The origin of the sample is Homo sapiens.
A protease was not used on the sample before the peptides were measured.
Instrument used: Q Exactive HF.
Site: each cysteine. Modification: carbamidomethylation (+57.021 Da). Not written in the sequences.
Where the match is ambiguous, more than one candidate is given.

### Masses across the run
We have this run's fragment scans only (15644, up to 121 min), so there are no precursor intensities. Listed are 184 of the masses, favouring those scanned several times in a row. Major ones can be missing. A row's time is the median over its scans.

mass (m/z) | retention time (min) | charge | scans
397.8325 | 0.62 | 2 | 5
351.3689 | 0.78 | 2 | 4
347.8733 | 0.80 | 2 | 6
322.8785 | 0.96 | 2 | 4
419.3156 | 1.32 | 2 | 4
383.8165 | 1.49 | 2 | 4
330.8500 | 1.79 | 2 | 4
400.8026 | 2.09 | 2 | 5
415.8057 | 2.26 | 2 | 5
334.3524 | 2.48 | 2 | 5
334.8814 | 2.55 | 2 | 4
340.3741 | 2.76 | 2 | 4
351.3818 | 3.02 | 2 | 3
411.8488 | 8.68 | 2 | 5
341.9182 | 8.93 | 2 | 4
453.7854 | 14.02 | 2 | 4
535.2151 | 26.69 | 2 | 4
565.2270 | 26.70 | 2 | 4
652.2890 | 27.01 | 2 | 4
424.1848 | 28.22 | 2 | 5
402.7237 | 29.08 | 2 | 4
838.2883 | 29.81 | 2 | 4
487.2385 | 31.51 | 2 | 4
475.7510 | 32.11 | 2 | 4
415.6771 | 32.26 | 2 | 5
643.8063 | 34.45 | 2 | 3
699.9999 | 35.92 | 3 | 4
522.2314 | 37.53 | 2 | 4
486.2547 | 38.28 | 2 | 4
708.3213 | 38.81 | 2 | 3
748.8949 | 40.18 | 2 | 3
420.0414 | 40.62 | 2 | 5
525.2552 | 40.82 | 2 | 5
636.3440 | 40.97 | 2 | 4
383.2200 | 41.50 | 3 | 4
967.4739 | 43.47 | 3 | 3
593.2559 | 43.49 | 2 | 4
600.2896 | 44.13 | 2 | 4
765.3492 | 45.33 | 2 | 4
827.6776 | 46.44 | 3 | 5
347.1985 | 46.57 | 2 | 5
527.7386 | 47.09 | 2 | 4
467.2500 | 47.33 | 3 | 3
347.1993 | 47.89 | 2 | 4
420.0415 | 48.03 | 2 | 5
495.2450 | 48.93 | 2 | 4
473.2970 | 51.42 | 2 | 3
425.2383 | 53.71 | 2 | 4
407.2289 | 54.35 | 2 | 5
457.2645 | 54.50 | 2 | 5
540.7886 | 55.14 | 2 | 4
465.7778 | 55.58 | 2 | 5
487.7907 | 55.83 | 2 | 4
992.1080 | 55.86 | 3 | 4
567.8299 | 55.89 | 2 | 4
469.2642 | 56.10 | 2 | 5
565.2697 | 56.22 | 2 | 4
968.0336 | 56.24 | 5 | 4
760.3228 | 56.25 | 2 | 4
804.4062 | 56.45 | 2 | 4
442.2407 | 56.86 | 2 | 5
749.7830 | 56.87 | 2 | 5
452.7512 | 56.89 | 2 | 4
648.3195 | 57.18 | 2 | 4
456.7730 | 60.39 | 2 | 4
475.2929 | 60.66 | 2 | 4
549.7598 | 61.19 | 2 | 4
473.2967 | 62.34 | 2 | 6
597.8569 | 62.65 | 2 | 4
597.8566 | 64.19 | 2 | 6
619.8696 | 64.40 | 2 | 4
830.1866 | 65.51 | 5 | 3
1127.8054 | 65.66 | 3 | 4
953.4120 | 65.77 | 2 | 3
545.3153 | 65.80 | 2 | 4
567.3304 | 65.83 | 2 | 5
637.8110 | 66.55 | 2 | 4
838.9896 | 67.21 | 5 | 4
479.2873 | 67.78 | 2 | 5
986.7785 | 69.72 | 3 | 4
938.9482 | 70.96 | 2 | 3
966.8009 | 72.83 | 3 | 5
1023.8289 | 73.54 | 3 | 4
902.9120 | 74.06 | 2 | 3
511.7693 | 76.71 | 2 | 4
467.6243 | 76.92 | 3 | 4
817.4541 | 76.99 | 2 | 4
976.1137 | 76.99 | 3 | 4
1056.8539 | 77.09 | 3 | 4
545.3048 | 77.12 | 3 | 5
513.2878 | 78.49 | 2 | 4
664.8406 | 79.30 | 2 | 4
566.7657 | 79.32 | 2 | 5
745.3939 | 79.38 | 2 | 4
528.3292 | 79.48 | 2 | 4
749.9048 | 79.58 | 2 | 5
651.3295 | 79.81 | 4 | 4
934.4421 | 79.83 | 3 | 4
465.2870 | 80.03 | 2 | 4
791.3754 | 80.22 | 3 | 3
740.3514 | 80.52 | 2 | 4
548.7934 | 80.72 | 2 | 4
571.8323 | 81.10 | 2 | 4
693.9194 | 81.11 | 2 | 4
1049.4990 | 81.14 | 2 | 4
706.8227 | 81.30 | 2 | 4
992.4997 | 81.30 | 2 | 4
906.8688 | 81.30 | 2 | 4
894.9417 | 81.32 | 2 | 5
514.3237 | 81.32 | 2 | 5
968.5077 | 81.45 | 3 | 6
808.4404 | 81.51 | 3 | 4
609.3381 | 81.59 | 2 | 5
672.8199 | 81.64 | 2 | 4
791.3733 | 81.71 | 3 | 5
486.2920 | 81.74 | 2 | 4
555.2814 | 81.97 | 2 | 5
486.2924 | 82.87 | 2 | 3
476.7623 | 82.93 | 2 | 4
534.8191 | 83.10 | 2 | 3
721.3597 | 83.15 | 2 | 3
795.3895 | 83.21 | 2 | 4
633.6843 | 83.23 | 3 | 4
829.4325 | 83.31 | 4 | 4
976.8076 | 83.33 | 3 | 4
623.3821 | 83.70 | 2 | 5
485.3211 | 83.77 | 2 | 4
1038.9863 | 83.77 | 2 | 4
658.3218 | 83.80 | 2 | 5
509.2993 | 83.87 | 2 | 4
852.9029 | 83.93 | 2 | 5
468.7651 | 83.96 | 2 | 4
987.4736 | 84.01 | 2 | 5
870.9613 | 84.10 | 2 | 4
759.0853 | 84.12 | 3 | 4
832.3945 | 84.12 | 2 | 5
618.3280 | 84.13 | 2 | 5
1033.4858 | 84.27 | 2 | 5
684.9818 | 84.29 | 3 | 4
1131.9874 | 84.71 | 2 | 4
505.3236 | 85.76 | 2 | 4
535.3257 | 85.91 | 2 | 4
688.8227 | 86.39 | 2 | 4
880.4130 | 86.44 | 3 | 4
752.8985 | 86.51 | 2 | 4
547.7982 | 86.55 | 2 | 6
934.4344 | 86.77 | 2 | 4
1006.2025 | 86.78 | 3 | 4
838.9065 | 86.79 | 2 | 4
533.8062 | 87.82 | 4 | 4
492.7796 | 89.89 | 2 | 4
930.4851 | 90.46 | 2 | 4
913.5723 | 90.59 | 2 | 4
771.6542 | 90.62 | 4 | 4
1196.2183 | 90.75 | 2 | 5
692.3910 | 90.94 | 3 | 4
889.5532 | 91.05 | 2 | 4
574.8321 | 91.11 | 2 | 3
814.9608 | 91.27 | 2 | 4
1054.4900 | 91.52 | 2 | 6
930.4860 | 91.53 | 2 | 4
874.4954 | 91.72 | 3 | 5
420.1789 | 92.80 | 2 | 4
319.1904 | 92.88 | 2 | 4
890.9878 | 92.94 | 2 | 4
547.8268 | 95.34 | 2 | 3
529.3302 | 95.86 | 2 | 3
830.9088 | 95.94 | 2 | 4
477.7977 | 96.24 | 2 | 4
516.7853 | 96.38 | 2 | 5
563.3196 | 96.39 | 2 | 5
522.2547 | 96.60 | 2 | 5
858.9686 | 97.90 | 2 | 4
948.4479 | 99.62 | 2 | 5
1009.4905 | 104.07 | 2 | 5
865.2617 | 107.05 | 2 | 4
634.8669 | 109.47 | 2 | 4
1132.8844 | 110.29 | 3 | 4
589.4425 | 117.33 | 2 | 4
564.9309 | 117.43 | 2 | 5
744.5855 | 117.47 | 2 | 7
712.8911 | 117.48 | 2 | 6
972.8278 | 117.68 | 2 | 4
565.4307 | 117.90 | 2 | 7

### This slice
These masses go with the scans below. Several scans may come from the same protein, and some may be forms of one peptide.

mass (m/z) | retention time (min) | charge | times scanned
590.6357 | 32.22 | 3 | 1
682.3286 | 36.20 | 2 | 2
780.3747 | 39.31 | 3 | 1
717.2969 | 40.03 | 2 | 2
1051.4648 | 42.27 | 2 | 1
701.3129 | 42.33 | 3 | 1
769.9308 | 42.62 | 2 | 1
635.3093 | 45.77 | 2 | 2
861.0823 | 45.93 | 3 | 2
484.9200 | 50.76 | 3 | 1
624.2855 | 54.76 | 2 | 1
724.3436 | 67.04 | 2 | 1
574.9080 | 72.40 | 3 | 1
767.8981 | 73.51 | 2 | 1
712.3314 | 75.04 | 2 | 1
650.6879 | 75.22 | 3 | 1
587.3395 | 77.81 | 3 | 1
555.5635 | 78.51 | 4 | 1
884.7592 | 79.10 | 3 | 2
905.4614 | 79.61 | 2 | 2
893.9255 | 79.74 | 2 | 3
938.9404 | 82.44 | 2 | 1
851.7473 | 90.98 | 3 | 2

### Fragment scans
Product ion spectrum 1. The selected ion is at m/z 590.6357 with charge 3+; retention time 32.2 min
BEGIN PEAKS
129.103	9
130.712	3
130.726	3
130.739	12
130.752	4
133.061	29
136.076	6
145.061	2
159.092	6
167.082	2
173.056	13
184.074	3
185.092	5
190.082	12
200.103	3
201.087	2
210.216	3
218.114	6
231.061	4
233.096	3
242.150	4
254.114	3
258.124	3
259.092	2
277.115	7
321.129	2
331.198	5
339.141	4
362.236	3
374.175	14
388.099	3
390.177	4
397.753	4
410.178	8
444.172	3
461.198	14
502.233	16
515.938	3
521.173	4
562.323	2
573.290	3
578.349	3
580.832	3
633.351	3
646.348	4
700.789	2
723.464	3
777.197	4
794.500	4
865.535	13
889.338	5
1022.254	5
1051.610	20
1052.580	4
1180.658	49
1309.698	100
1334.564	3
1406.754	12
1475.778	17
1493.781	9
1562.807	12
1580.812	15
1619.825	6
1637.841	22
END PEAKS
Rank 1: PRKKAAAAAWEEPSSGN
How sure: 0.98
Protein: Protein RCC2 (RCC2, Q9P258)
Peak labels:
133.061 y1+
145.061 internal SG
159.092 imm(W)
167.082 internal PS-H2O
173.056 y2-NH3+
185.092 internal PS
190.082 y2+
258.124 internal AW
259.092 internal EE
277.115 y3+
362.236 b7++
397.753 b8++
444.172 y5-NH3+
461.198 y5+
646.348 b12-H2O++
723.464 b7+
794.500 b8+
865.535 b9+
1051.610 b10+
1180.658 b11+
1309.698 b12+
1406.754 b13+
1475.778 b14-H2O+
1493.781 b14+
1562.807 b15-H2O+
1580.812 b15+
1619.825 b16-H2O+
1637.841 b16+

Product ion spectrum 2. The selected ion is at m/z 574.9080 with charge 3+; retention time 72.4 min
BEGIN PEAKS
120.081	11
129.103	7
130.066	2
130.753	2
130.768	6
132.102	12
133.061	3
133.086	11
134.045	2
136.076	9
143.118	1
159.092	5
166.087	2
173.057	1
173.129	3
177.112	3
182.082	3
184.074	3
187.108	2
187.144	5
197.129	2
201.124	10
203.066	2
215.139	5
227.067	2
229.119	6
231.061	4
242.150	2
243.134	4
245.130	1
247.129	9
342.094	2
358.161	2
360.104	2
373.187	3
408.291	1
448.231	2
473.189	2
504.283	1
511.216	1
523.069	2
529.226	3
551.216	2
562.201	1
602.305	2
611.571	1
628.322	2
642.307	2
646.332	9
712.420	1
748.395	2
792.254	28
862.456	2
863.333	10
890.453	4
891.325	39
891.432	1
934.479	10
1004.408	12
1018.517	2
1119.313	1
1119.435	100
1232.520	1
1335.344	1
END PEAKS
Rank 1: HDGHDDDVIDIEDDL
How sure: 0.99
Protein: Calnexin (CANX, P27824)
Peak labels:
132.102 y1+
173.057 internal DG
203.066 internal DD-CO
215.139 internal IE-CO
229.119 y2-H2O+
231.061 internal DD
243.134 internal IE
247.129 y2+
342.094 internal EDD-H2O
358.161 internal DIE
360.104 internal EDD
473.189 y4-H2O+
529.226 y14+++
551.216 b10-H2O++
562.201 b5+
792.254 b7+
863.333 a8+
891.325 b8+
1004.408 b9+
1119.435 b10+
1232.520 b11+

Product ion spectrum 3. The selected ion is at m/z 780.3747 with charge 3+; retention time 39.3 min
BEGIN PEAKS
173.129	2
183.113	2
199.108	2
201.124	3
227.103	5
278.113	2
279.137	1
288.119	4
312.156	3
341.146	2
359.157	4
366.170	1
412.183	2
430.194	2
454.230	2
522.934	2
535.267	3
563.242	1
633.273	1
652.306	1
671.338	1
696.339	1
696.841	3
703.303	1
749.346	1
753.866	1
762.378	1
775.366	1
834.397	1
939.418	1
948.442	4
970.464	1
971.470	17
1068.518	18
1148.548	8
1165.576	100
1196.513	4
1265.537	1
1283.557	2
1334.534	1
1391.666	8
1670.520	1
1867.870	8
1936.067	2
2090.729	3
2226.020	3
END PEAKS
Rank 1: ISEAAAQYNPEPPPPRTHYSN
How sure: 0.90
Protein: Calpain small subunit 1 (CAPNS1, P04632)
Peak labels:
173.129 a2+
183.113 b2-H2O+
199.108 internal PE-CO
201.124 b2+
227.103 internal PE
278.113 internal YN
288.119 internal SEA
312.156 b3-H2O+
341.146 internal NPE
359.157 internal SEAA
454.230 b5-H2O+
671.338 b7+
696.339 y12++
834.397 b8+
948.442 b9+
970.464 b18-NH3++
971.470 y8+
1068.518 y9+
1148.548 y10-NH3+
1165.576 y10+
1391.666 y12+
1867.870 y16+
2226.020 y20+

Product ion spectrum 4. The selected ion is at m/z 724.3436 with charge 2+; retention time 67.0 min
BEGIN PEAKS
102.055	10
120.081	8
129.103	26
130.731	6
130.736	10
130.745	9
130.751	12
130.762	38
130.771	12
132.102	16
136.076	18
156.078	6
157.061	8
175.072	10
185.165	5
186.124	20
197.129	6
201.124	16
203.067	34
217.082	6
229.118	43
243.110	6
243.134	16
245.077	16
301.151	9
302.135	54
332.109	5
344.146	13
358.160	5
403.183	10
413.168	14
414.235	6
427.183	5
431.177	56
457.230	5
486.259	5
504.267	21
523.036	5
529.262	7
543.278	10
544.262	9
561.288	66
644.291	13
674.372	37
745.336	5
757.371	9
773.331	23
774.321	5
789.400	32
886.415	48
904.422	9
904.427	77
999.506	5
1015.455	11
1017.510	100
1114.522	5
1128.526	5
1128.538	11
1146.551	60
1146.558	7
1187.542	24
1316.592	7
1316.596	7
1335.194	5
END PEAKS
Rank 1: SDVELDDLGKDEL
How sure: 0.99
Protein: Protein disulfide-isomerase A6 (PDIA6, Q15084)
Peak labels:
102.055 imm(E)
132.102 y1+
175.072 a2+
186.124 internal GK
201.124 internal VE-CO
203.067 b2+
217.082 internal DE-CO
229.118 internal VE
243.134 y2-H2O+
245.077 internal DE
301.151 internal GKD
302.135 b3+
344.146 internal DVE
358.160 y3-H2O+
403.183 a4+
413.168 b4-H2O+
414.235 internal DLGK
431.177 b4+
457.230 internal DVEL
486.259 y4-H2O+
504.267 y4+
543.278 y5-H2O+
544.262 b5+
561.288 y5+
674.372 y6+
774.321 b7+
789.400 y7+
886.415 y8-H2O+
904.427 y8+
999.506 y9-H2O+
1017.510 y9+
1128.538 y10-H2O+
1146.551 y10+
1187.542 b11+
1316.592 b12+

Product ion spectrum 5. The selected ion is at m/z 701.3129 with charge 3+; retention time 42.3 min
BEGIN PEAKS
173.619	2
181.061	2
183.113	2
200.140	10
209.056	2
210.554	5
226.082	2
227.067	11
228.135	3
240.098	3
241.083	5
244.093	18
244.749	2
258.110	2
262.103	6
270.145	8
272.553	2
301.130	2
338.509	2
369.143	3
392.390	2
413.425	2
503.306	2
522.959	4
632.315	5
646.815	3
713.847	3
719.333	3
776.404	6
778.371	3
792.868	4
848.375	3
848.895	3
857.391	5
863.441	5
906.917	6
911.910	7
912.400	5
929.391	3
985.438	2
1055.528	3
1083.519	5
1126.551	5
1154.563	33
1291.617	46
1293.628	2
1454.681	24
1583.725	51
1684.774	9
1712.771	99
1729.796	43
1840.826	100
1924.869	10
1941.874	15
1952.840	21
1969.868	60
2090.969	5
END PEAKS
Rank 1: NLGRTYASGYAHYEEQEN
How sure: 0.99
Protein: Zinc finger protein 330 (ZNF330, Q9Y3S2)
Peak labels:
200.140 a2+
228.135 b2+
240.098 internal EQ-H2O
244.093 y2-H2O+
258.110 internal EQ
262.103 y2+
301.130 internal HY
719.333 b13-NH3++
776.404 b7+
848.375 b15-NH3++
863.441 b8+
911.910 b16-H2O++
912.400 b16-NH3++
929.391 y16-NH3++
985.438 b17++
1055.528 a10+
1083.519 b10+
1154.563 b11+
1291.617 b12+
1454.681 b13+
1583.725 b14+
1684.774 a15+
1712.771 b15+
1840.826 b16+
1941.874 a17+
1952.840 b17-NH3+
1969.868 b17+

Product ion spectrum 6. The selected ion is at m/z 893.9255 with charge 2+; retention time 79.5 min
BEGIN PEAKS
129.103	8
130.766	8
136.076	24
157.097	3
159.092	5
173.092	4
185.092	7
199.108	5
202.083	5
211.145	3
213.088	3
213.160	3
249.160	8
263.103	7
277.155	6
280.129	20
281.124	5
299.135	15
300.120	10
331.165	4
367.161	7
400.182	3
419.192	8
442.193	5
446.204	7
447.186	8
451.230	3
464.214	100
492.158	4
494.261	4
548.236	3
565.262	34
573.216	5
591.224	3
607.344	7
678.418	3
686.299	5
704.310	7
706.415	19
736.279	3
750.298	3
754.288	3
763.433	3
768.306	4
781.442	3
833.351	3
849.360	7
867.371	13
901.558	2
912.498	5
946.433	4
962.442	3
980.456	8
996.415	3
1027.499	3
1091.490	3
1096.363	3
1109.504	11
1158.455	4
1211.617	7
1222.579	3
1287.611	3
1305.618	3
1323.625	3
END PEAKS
Rank 1: LYSSSDDVIELTPSNF
How sure: 0.99
Protein: Protein disulfide-isomerase A6 (PDIA6, Q15084)
Peak labels:
136.076 imm(Y)
157.097 internal PS-CO
185.092 internal PS
199.108 internal TP
202.083 internal SN
213.160 internal VI
249.160 a2+
263.103 y2-NH3+
277.155 b2+
280.129 y2+
281.124 internal PSN-H2O
299.135 internal PSN
367.161 y3+
400.182 internal TPSN
446.204 y4-H2O+
447.186 y4-NH3+
464.214 y4+
548.236 y5-NH3+
565.262 y5+
750.298 b7-H2O+
768.306 b7+
849.360 b8-H2O+
867.371 b8+
962.442 b9-H2O+
980.456 b9+
1091.490 b10-H2O+
1109.504 b10+
1222.579 b11+
1305.618 b12-H2O+
1323.625 b12+

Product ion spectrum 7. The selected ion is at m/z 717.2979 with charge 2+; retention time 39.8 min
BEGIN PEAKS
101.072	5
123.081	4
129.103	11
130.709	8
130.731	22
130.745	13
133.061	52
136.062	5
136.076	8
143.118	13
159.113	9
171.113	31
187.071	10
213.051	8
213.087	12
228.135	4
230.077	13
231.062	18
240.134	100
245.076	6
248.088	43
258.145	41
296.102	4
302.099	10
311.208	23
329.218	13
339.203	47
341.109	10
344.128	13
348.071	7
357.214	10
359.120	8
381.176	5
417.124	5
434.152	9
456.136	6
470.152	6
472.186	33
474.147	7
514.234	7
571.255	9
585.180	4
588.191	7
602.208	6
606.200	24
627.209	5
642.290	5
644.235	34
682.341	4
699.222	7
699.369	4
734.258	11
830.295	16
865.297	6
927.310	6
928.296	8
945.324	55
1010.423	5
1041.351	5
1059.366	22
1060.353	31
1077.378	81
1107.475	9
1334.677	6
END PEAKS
Rank 1: VASVPDMQGDGEDN
How sure: 0.99
Protein: Dr1-associated corepressor (DRAP1, Q14919)
Peak labels:
101.072 imm(Q)
133.061 y1+
143.118 a2+
171.113 b2+
187.071 internal GE
213.087 internal PD
230.077 y2-H2O+
231.062 y2-NH3+
240.134 b3-H2O+
245.076 internal ED
248.088 y2+
258.145 b3+
302.099 internal DGE
329.218 a4+
339.203 b4-H2O+
344.128 internal PDM
357.214 b4+
359.120 y3-H2O+
417.124 y4-NH3+
434.152 y4+
472.186 internal PDMQ
588.191 y6-H2O+
606.200 y6+
644.235 internal PDMQGD
734.258 y7+
865.297 y8+
1059.366 y10-H2O+
1060.353 y10-NH3+
1077.378 y10+

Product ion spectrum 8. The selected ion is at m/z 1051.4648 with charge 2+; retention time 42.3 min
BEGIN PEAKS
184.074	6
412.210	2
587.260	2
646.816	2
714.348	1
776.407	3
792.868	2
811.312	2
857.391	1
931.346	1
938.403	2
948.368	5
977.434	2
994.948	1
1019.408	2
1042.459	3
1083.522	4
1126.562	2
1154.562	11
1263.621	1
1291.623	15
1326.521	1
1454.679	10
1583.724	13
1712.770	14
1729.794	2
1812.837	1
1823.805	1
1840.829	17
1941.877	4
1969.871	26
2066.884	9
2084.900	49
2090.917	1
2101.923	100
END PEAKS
Same neutral mass as scan 5, at another charge and at about the same time. The peaks in common include scan 5's b10+, b11+, b12+, b13+, b14+, b15+, b16+ and b17+.
Rank 1: NLGRTYASGYAHYEEQEN
How sure: 0.99
Protein: Zinc finger protein 330 (ZNF330, Q9Y3S2)
Peak labels:
776.407 b7+
811.312 y6+
931.346 y7-NH3+
948.368 y7+
1019.408 y8+
1042.459 precursor-H2O++
1083.522 b10+
1126.562 a11+
1154.562 b11+
1263.621 a12+
1291.623 b12+
1326.521 y11+
1454.679 b13+
1583.724 b14+
1712.770 b15+
1812.837 a16+
1823.805 b16-NH3+
1840.829 b16+
1941.877 a17+
1969.871 b17+
2101.923 precursor+

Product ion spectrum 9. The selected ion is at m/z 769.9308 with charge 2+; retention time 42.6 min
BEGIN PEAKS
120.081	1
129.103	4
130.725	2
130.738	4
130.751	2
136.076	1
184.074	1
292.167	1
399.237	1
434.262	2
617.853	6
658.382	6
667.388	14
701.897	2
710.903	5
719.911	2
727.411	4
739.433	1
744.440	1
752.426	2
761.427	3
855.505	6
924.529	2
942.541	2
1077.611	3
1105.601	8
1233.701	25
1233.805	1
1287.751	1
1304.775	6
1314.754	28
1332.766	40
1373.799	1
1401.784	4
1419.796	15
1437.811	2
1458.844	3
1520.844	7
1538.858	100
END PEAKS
Rank 1: [Acetyl]-SIRVTQKSYKVST
How sure: 0.99
Protein: Keratin, type II cytoskeletal 8 (KRT8, P05787) (or a close relative)
Peak labels:
136.076 imm(Y)
292.167 internal YK
399.237 b3+
434.262 y4+
701.897 b12-NH3++
727.411 b6+
855.505 b7+
924.529 b8-H2O+
942.541 b8+
1077.611 a9+
1105.601 b9+
1233.701 b10+
1304.775 a11+
1314.754 b11-H2O+
1332.766 b11+
1401.784 b12-H2O+
1419.796 b12+
1538.858 precursor+

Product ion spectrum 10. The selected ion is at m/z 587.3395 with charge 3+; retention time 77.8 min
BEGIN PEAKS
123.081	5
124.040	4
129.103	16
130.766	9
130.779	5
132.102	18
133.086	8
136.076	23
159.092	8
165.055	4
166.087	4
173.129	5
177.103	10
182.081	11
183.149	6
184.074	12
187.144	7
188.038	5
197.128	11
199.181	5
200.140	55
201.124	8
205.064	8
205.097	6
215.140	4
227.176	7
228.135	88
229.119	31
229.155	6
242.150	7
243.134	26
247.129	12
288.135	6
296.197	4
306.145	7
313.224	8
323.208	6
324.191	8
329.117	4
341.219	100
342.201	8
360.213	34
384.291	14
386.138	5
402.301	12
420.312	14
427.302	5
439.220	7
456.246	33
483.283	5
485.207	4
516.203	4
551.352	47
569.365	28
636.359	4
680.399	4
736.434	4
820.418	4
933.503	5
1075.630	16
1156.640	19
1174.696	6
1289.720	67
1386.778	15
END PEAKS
Rank 1: KAQLVVIAHDVDPIEL
How sure: 0.85
Could also be: something unlisted [0.15]
Protein: Large ribosomal subunit protein eL8 (RPL7A, P62424)
Peak labels:
132.102 y1+
200.140 b2+
243.134 y2-H2O+
341.219 internal QLV
636.359 b12-H2O++
1075.630 b10+
1174.696 b11+
1289.720 b12+
1386.778 b13+

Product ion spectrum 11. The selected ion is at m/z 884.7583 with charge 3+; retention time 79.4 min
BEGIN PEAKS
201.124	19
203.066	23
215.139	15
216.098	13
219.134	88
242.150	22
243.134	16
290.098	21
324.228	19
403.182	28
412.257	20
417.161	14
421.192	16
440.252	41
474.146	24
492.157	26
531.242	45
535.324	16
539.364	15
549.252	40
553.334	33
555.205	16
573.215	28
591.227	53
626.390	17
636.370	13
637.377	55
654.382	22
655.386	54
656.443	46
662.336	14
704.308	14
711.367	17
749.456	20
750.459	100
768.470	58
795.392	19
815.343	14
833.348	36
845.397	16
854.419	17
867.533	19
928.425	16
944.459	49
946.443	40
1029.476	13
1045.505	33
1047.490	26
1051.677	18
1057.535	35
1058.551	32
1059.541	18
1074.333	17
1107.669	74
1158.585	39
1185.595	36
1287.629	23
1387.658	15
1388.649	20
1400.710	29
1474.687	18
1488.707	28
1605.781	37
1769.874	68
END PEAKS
Rank 1: SSSDDVIELTPSNFNREVIQSDSL
How sure: 0.90
Protein: Protein disulfide-isomerase A6 (PDIA6, Q15084)
Peak labels:
201.124 y2-H2O+
219.134 y2+
290.098 internal SSD
403.182 y4-H2O+
417.161 internal SDDV
421.192 y4+
474.146 b5-H2O+
492.157 b5+
531.242 y5-H2O+
549.252 y5+
573.215 b6-H2O+
591.227 b6+
662.336 y6+
704.308 b7+
711.367 y12++
815.343 b8-H2O+
833.348 b8+
845.397 y15-NH3++
928.425 b9-H2O+
946.443 b9+
1029.476 b10-H2O+
1047.490 b10+
1474.687 b14-H2O+
1605.781 y14+

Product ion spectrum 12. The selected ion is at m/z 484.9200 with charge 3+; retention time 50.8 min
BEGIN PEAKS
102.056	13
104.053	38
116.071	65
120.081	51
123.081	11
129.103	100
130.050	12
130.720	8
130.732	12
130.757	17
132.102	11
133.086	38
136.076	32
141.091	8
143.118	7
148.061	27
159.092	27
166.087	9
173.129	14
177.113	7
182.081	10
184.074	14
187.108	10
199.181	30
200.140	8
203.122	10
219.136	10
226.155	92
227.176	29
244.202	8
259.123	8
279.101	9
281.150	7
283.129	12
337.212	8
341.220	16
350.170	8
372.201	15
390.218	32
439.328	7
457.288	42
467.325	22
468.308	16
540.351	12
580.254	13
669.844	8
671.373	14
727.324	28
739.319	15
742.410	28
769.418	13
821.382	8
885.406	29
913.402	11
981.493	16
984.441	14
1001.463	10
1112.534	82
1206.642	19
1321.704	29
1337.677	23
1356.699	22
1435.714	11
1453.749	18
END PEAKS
Rank 1: MYREFWAKPKP
How sure: 0.99
Protein: HIG1 domain family member 1A, mitochondrial (HIGD1A, Q9Y241)
Peak labels:
102.056 imm(E)
104.053 imm(M)
116.071 y1+
120.081 imm(F)
136.076 imm(Y)
159.092 imm(W)
226.155 y2-H2O+
341.220 y3+
540.351 y5+
580.254 b4+
727.324 b5+
885.406 a6+
913.402 b6+
984.441 b7+
1112.534 b8+
1321.704 y10+
1337.677 b10+

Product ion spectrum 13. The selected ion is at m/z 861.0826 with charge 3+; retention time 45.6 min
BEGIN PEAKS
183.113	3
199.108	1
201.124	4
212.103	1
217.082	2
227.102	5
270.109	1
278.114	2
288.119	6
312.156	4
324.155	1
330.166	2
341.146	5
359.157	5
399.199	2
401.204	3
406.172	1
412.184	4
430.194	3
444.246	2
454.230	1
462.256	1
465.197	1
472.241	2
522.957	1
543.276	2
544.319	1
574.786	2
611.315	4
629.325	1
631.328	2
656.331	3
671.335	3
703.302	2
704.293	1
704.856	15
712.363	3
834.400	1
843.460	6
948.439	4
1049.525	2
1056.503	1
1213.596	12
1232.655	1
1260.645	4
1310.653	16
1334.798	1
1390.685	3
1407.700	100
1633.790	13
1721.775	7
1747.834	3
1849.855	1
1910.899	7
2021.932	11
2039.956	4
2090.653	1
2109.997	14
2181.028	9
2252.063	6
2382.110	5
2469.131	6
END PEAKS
Relative to scan 3, this peptide measures about 242.12 Da heavier. The peaks in common include that scan's b2+, b7+, b8+ and b9+. Moved by the same mass: that scan's y8+ to 1213.596 (y10+ here), y9+ to 1310.653 (y11+ here), y10+ to 1407.700 (y12+ here), y12+ to 1633.790 (y14+ here), y16+ to 2109.997 (y18+ here).
Rank 1: ISEAAAQYNPEPPPPRTHYSNIE
How sure: 0.99
Protein: Calpain small subunit 1 (CAPNS1, P04632)
Peak labels:
183.113 b2-H2O+
199.108 internal PE-CO
201.124 b2+
212.103 internal NP
217.082 internal SE
227.102 internal PE
270.109 internal SEA-H2O
278.114 internal YN
288.119 internal SEA
312.156 b3-H2O+
324.155 internal PEP
330.166 b3+
341.146 internal NPE
359.157 internal SEAA
401.204 b4+
406.172 internal QYN
444.246 a5+
454.230 b5-H2O+
472.241 b5+
543.276 b6+
671.335 b7+
834.400 b8+
948.439 b9+
1213.596 y10+
1310.653 y11+
1390.685 y12-NH3+
1407.700 y12+
1633.790 y14+
1747.834 y15+
1910.899 y16+
2021.932 y17-NH3+
2109.997 y18+
2181.028 y19+
2252.063 y20+

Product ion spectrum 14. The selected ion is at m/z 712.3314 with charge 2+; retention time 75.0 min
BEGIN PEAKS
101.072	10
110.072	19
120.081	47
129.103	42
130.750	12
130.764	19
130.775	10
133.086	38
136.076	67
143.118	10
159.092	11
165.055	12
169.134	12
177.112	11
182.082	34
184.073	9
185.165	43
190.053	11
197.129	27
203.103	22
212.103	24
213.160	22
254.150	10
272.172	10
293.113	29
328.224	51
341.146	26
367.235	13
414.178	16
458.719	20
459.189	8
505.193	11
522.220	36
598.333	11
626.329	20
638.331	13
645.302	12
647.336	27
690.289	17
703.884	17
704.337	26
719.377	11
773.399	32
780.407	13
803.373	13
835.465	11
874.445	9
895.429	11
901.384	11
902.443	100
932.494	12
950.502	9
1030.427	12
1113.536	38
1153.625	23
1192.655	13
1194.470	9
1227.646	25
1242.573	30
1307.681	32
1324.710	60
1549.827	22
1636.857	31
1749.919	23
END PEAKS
Rank 1: VLEFHFEPNEY
How sure: 0.99
Protein: Nucleosome assembly protein 1-like 1 (NAP1L1, P55209)
Peak labels:
110.072 imm(H)
120.081 imm(F)
136.076 imm(Y)
182.082 y1+
185.165 a2+
213.160 b2+
293.113 y2-H2O+
341.146 internal EPN
414.178 internal EFH
459.189 y7-H2O++
505.193 y4-NH3+
522.220 y4+
598.333 a5+
626.329 b5+
773.399 b6+
874.445 a7+
902.443 b7+
1113.536 b9+
1194.470 y9-NH3+
1242.573 b10+

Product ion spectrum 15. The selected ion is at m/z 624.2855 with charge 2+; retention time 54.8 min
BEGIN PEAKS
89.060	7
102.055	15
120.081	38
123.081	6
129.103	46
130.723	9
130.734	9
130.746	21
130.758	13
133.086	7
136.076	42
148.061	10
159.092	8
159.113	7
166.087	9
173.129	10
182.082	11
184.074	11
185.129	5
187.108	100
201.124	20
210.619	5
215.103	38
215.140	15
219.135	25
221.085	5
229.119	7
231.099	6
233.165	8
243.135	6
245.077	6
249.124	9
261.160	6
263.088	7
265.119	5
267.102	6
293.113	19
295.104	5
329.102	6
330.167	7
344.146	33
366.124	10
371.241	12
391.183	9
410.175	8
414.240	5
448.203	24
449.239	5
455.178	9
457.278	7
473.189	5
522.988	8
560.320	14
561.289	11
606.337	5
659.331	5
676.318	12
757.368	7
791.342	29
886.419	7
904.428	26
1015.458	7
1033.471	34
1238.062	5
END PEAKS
Rank 1: DVELDDLGKDE
How sure: 0.99
Protein: Protein disulfide-isomerase A6 (PDIA6, Q15084)
Peak labels:
102.055 imm(E)
148.061 y1+
187.108 a2+
215.103 b2+
245.077 y2-H2O+
263.088 y2+
344.146 b3+
391.183 y3+
448.203 y4+
473.189 internal ELDD
561.289 y5+
676.318 y6+
791.342 y7+
886.419 y8-H2O+
904.428 y8+
1015.458 y9-H2O+
1033.471 y9+

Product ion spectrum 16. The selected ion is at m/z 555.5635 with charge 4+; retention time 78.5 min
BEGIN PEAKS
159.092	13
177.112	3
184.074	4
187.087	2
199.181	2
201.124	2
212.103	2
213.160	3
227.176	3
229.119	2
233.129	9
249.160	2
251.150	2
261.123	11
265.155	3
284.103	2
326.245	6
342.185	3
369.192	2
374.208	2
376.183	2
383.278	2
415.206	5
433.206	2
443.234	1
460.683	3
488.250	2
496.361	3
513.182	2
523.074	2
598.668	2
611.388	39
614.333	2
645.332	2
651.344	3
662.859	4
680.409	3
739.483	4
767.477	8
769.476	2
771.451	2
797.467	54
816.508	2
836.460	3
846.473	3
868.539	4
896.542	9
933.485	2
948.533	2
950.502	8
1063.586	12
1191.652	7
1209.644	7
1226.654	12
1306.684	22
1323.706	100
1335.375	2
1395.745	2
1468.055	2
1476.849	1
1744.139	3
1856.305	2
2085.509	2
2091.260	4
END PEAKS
Rank 1: RLILDWVPYINGKFKKDN
How sure: 0.99
Protein: Cytochrome b-c1 complex subunit 10 (UQCR11, O14957)
Peak labels:
159.092 imm(W)
199.181 internal LI-CO
201.124 internal LD-CO
227.176 internal LI
229.119 internal LD
233.129 internal PY-CO
261.123 internal PY
374.208 internal PYI
376.183 y3+
383.278 b3+
488.250 internal PYIN
496.361 b4+
611.388 b5+
651.344 y5+
769.476 a6+
797.467 b6+
836.460 y7+
868.539 a7+
896.542 b7+
933.485 y8-NH3+
950.502 y8+
1063.586 y9+
1209.644 y10-NH3+
1226.654 y10+
1306.684 y11-NH3+
1323.706 y11+

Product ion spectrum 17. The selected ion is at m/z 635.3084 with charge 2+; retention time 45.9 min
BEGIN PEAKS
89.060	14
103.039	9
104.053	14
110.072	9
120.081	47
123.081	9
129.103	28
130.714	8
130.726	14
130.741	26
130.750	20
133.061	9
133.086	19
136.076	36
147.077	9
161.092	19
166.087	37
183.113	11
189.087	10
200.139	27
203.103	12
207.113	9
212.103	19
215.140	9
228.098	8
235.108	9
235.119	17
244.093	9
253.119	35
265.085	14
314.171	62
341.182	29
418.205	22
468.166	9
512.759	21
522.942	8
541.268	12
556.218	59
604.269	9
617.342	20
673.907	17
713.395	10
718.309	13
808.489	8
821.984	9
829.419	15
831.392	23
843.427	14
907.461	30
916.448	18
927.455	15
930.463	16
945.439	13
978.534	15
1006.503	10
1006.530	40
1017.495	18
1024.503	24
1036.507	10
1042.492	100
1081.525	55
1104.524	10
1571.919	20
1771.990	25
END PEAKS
Rank 1: TSGPGSRISSSSF
How sure: 0.99
Protein: Keratin, type II cytoskeletal 8 (KRT8, P05787) (or a close relative)
Peak labels:
120.081 imm(F)
161.092 a2+
166.087 y1+
189.087 b2+
212.103 internal GPG
228.098 b3-H2O+
235.108 y2-H2O+
253.119 y2+
512.759 y10++
541.268 y11++
843.427 b9+
927.455 y9+
930.463 b10+
1006.503 y10-H2O+
1017.495 b11+
1024.503 y10+
1081.525 y11+
1104.524 b12+

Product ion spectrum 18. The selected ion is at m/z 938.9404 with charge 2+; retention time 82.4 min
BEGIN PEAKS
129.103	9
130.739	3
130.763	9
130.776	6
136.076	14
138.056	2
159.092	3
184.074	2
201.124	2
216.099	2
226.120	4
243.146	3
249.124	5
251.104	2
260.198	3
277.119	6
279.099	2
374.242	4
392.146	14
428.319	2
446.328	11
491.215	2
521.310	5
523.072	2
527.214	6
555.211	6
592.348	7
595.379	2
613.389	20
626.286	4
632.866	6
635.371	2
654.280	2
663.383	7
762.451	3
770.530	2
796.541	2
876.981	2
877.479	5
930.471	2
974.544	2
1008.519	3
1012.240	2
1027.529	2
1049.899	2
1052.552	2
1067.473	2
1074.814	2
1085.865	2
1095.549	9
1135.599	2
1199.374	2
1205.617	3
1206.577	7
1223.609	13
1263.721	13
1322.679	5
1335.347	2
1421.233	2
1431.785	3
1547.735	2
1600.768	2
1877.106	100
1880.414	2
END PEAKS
Rank 1: FEDYVQSMDVAAFNKI
How sure: 0.99
Protein: Elongation factor 1-beta (EEF1B2, P24534)
Peak labels:
136.076 imm(Y)
249.124 a2+
260.198 y2+
277.119 b2+
374.242 y3+
392.146 b3+
521.310 y4+
527.214 a4+
555.211 b4+
592.348 y5+
626.286 a5+
654.280 b5+
663.383 y6+
762.451 y7+
877.479 y8+
1008.519 y9+
1095.549 y10+
1206.577 y11-NH3+
1223.609 y11+
1322.679 y12+
1600.768 y14+

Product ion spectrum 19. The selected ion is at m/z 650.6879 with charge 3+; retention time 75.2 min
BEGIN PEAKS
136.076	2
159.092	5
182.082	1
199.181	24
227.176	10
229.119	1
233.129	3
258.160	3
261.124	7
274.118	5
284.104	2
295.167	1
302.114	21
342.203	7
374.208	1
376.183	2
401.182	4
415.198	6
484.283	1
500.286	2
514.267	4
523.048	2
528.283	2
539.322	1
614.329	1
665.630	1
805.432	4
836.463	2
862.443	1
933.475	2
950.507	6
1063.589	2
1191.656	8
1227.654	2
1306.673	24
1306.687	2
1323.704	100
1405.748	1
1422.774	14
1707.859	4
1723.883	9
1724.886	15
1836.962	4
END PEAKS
Compared with scan 16, this peptide measures about 269.18 Da lighter. Recurring here: that scan's y3+, y7+, y8+, y9+ and y11+. Shifted by that mass: scan 16's b4+ to 227.176 (b2+ here), b5+ to 342.203 (b3+ here), b6+ to 528.283 (b4+ here).
Rank 1: ILDWVPYINGKFKKDN
How sure: 0.99
Protein: Cytochrome b-c1 complex subunit 10 (UQCR11, O14957)
Peak labels:
136.076 imm(Y)
159.092 imm(W)
199.181 a2+
227.176 b2+
229.119 internal LD
233.129 internal PY-CO
261.124 internal PY
274.118 internal DW-CO
302.114 internal DW
342.203 b3+
374.208 internal PYI
376.183 y3+
401.182 internal DWV
415.198 internal LDW
500.286 a4+
514.267 internal LDWV
528.283 b4+
836.463 y7+
862.443 y14++
933.475 y8-NH3+
950.507 y8+
1063.589 y9+
1306.673 y11-NH3+
1323.704 y11+
1405.748 y12-NH3+
1422.774 y12+
1723.883 y14+
1724.886 y14+ iso1
1836.962 y15+

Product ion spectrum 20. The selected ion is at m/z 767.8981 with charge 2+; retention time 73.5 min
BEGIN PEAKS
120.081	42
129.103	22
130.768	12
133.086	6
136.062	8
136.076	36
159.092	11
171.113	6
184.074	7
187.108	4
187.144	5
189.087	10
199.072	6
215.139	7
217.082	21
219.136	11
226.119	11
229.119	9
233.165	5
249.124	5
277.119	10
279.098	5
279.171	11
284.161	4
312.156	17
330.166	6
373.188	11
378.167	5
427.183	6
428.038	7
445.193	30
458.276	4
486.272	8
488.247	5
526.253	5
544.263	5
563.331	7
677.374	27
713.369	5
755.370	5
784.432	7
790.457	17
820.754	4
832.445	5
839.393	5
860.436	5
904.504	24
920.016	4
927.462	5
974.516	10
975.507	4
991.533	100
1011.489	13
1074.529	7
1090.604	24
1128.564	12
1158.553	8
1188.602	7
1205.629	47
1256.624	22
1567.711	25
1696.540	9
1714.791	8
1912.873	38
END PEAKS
Rank 1: DTIDVSNLNRQFL
How sure: 0.99
Protein: SUMO-activating enzyme subunit 2 (UBA2, Q9UBT2) (or a close relative)
Peak labels:
120.081 imm(F)
187.108 internal VS
187.144 internal TI-CO
189.087 a2+
199.072 b2-H2O+
215.139 internal TI
217.082 b2+
229.119 internal ID
279.171 y2+
312.156 b3-H2O+
330.166 b3+
427.183 b4-H2O+
445.193 b4+
526.253 b5-H2O+
544.263 b5+
563.331 y4+
677.374 y5+
790.457 y6+
904.504 y7+
974.516 y8-NH3+
991.533 y8+
1090.604 y9+
1128.564 b10+
1188.602 y10-NH3+
1205.629 y10+
1256.624 b11+

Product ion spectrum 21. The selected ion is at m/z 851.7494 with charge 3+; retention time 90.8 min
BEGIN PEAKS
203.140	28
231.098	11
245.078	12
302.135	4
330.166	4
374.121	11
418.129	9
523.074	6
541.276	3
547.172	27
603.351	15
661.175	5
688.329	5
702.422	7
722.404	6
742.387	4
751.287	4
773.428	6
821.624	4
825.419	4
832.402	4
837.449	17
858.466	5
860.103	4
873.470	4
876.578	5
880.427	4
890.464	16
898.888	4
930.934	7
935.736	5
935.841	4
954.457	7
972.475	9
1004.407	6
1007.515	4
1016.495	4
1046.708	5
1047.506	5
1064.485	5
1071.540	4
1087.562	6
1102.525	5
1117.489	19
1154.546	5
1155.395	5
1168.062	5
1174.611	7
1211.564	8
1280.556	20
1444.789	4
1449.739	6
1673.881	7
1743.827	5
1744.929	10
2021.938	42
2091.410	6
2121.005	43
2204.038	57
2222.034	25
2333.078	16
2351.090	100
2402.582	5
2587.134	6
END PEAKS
Rank 1: [Acetyl]-MEDEMPKTLYVGNLSRDVTEAL
How sure: 0.99
Protein: Cytotoxic granule associated RNA binding protein TIA1 (TIA1, P31483)
Peak labels:
203.140 y2+
231.098 internal TE
245.078 internal ED
302.135 internal TEA
330.166 internal VTE
374.121 internal EDE
418.129 b3+
547.172 b4+
603.351 internal PKTLY
702.422 internal PKTLYV
890.464 y8+
1004.407 b8+
1102.525 b19-H2O++
1117.489 b9+
1174.611 y11+
1211.564 b21++
1280.556 b10+
2021.938 b17+
2121.005 b18+
2204.038 b19-H2O+
2222.034 b19+
2333.078 b20-H2O+
2351.090 b20+

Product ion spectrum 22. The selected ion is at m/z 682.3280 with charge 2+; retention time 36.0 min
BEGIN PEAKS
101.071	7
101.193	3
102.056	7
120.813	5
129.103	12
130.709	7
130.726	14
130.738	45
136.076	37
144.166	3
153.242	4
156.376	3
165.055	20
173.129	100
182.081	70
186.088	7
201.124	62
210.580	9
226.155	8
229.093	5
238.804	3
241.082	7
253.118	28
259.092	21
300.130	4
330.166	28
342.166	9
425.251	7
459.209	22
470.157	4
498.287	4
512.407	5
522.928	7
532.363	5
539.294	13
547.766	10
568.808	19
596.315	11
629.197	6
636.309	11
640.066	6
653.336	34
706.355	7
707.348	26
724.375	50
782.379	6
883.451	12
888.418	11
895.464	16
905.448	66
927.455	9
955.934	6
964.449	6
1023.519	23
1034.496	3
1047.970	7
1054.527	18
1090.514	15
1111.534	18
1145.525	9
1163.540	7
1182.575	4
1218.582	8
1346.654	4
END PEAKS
Rank 1: SLEEPKQANGGAY
How sure: 0.99
Protein: Syndecan-1 (SDC1, P18827)
Peak labels:
101.071 imm(Q)
102.056 imm(E)
136.076 imm(Y)
173.129 a2+
182.081 y1+
186.088 internal AN
201.124 b2+
226.155 internal PK
229.093 internal NGG
241.082 internal EE-H2O
253.118 y2+
259.092 internal EE
300.130 internal ANGG
330.166 b3+
425.251 internal PKQA
459.209 b4+
539.294 internal PKQAN
596.315 internal PKQANG
883.451 b8+
888.418 y9-NH3+
905.448 y9+
1034.496 y10+
1111.534 b11+
1145.525 y11-H2O+
1163.540 y11+
1182.575 b12+

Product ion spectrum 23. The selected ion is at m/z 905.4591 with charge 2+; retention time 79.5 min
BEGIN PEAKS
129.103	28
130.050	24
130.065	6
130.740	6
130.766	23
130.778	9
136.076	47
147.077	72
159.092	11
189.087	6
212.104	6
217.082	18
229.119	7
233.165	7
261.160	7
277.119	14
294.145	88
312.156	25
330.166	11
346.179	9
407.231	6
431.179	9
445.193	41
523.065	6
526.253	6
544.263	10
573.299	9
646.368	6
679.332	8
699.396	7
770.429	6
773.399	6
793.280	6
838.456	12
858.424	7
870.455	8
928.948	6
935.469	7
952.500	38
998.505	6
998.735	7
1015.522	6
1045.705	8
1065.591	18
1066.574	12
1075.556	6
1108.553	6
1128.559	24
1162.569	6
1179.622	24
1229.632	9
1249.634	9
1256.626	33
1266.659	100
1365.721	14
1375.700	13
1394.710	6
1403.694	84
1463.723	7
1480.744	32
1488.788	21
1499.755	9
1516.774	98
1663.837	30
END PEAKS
Relative to scan 20, this peptide measures about 275.12 Da heavier. Recurring here: scan 20's b2+, b3+, b4+, b5+, b10+ and b11+. Shifted by that mass: scan 20's y4+ to 838.456 (y6+ here), y5+ to 952.500 (y7+ here), y6+ to 1065.591 (y8+ here), y7+ to 1179.622 (y9+ here), y8+ to 1266.659 (y10+ here).
Rank 1: DTIDVSNLNRQFLFQ
How sure: 0.99
Protein: SUMO-activating enzyme subunit 2 (UBA2, Q9UBT2)
Peak labels:
130.050 y1-NH3+
147.077 y1+
189.087 a2+
217.082 b2+
229.119 internal ID
233.165 internal FL-CO
261.160 internal FL
277.119 y2-NH3+
294.145 y2+
312.156 b3-H2O+
330.166 b3+
407.231 y3+
445.193 b4+
526.253 b5-H2O+
544.263 b5+
838.456 y6+
858.424 b8+
935.469 y7-NH3+
952.500 y7+
1065.591 y8+
1128.559 b10+
1179.622 y9+
1249.634 y10-NH3+
1256.626 b11+
1266.659 y10+
1365.721 y11+
1375.700 a12+
1403.694 b12+
1463.723 y12-NH3+
1480.744 y12+
1488.788 a13+
1499.755 b13-NH3+
1516.774 b13+
1663.837 b14+

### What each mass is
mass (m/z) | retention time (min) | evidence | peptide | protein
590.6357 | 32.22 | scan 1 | PRKKAAAAAWEEPSSGN | RCC2
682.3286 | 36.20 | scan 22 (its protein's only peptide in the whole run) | SLEEPKQANGGAY | SDC1 (rests on one peptide)
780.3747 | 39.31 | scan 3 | ISEAAAQYNPEPPPPRTHYSN | CAPNS1
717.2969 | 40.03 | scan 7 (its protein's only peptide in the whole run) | VASVPDMQGDGEDN | DRAP1 (rests on one peptide)
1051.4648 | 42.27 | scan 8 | NLGRTYASGYAHYEEQEN | ZNF330
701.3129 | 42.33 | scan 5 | NLGRTYASGYAHYEEQEN | ZNF330
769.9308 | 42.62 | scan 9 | [Acetyl]-SIRVTQKSYKVST | KRT8 (or a close relative)
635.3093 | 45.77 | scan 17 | TSGPGSRISSSSF | KRT8 (or a close relative)
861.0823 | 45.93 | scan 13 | ISEAAAQYNPEPPPPRTHYSNIE | CAPNS1
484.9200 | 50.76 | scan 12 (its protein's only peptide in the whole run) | MYREFWAKPKP | HIGD1A (rests on one peptide)
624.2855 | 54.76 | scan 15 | DVELDDLGKDE | PDIA6
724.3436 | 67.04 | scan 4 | SDVELDDLGKDEL | PDIA6
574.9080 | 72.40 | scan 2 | HDGHDDDVIDIEDDL | CANX
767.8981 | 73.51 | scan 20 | DTIDVSNLNRQFL | UBA2 (or a close relative)
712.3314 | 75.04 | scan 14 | VLEFHFEPNEY | NAP1L1
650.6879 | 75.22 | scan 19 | ILDWVPYINGKFKKDN | UQCR11
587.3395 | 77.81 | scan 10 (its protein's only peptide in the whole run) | KAQLVVIAHDVDPIEL | RPL7A (rests on one peptide)
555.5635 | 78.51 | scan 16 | RLILDWVPYINGKFKKDN | UQCR11
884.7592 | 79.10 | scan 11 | SSSDDVIELTPSNFNREVIQSDSL | PDIA6
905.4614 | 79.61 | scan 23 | DTIDVSNLNRQFLFQ | UBA2
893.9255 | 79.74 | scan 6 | LYSSSDDVIELTPSNF | PDIA6
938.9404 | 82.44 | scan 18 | FEDYVQSMDVAAFNKI | EEF1B2
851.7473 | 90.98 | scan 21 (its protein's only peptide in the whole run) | [Acetyl]-MEDEMPKTLYVGNLSRDVTEAL | TIA1 (rests on one peptide)

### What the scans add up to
- Scans 3 and 13: 2 peptides of Calpain small subunit 1 (CAPNS1, P04632). These scans cover residues 69-91 of its 268 residues.
- Scans 4, 6, 11 and 15: 4 peptides of Protein disulfide-isomerase A6 (PDIA6, Q15084). These scans cover residues 20-45 and 428-440 of its 440 residues.
- Scans 9 and 17: 2 peptides of Keratin, type II cytoskeletal 8 (KRT8, P05787). These scans cover residues 2-14 and 26-38 of its 483 residues.
- Scans 16 and 19: 2 peptides of Cytochrome b-c1 complex subunit 10 (UQCR11, O14957). These scans cover residues 39-56 of its 56 residues.
- Scans 20 and 23: 2 peptides of SUMO-activating enzyme subunit 2 (UBA2, Q9UBT2). These scans cover residues 50-64 of its 640 residues. 1 of the peptides could also come from a close relative.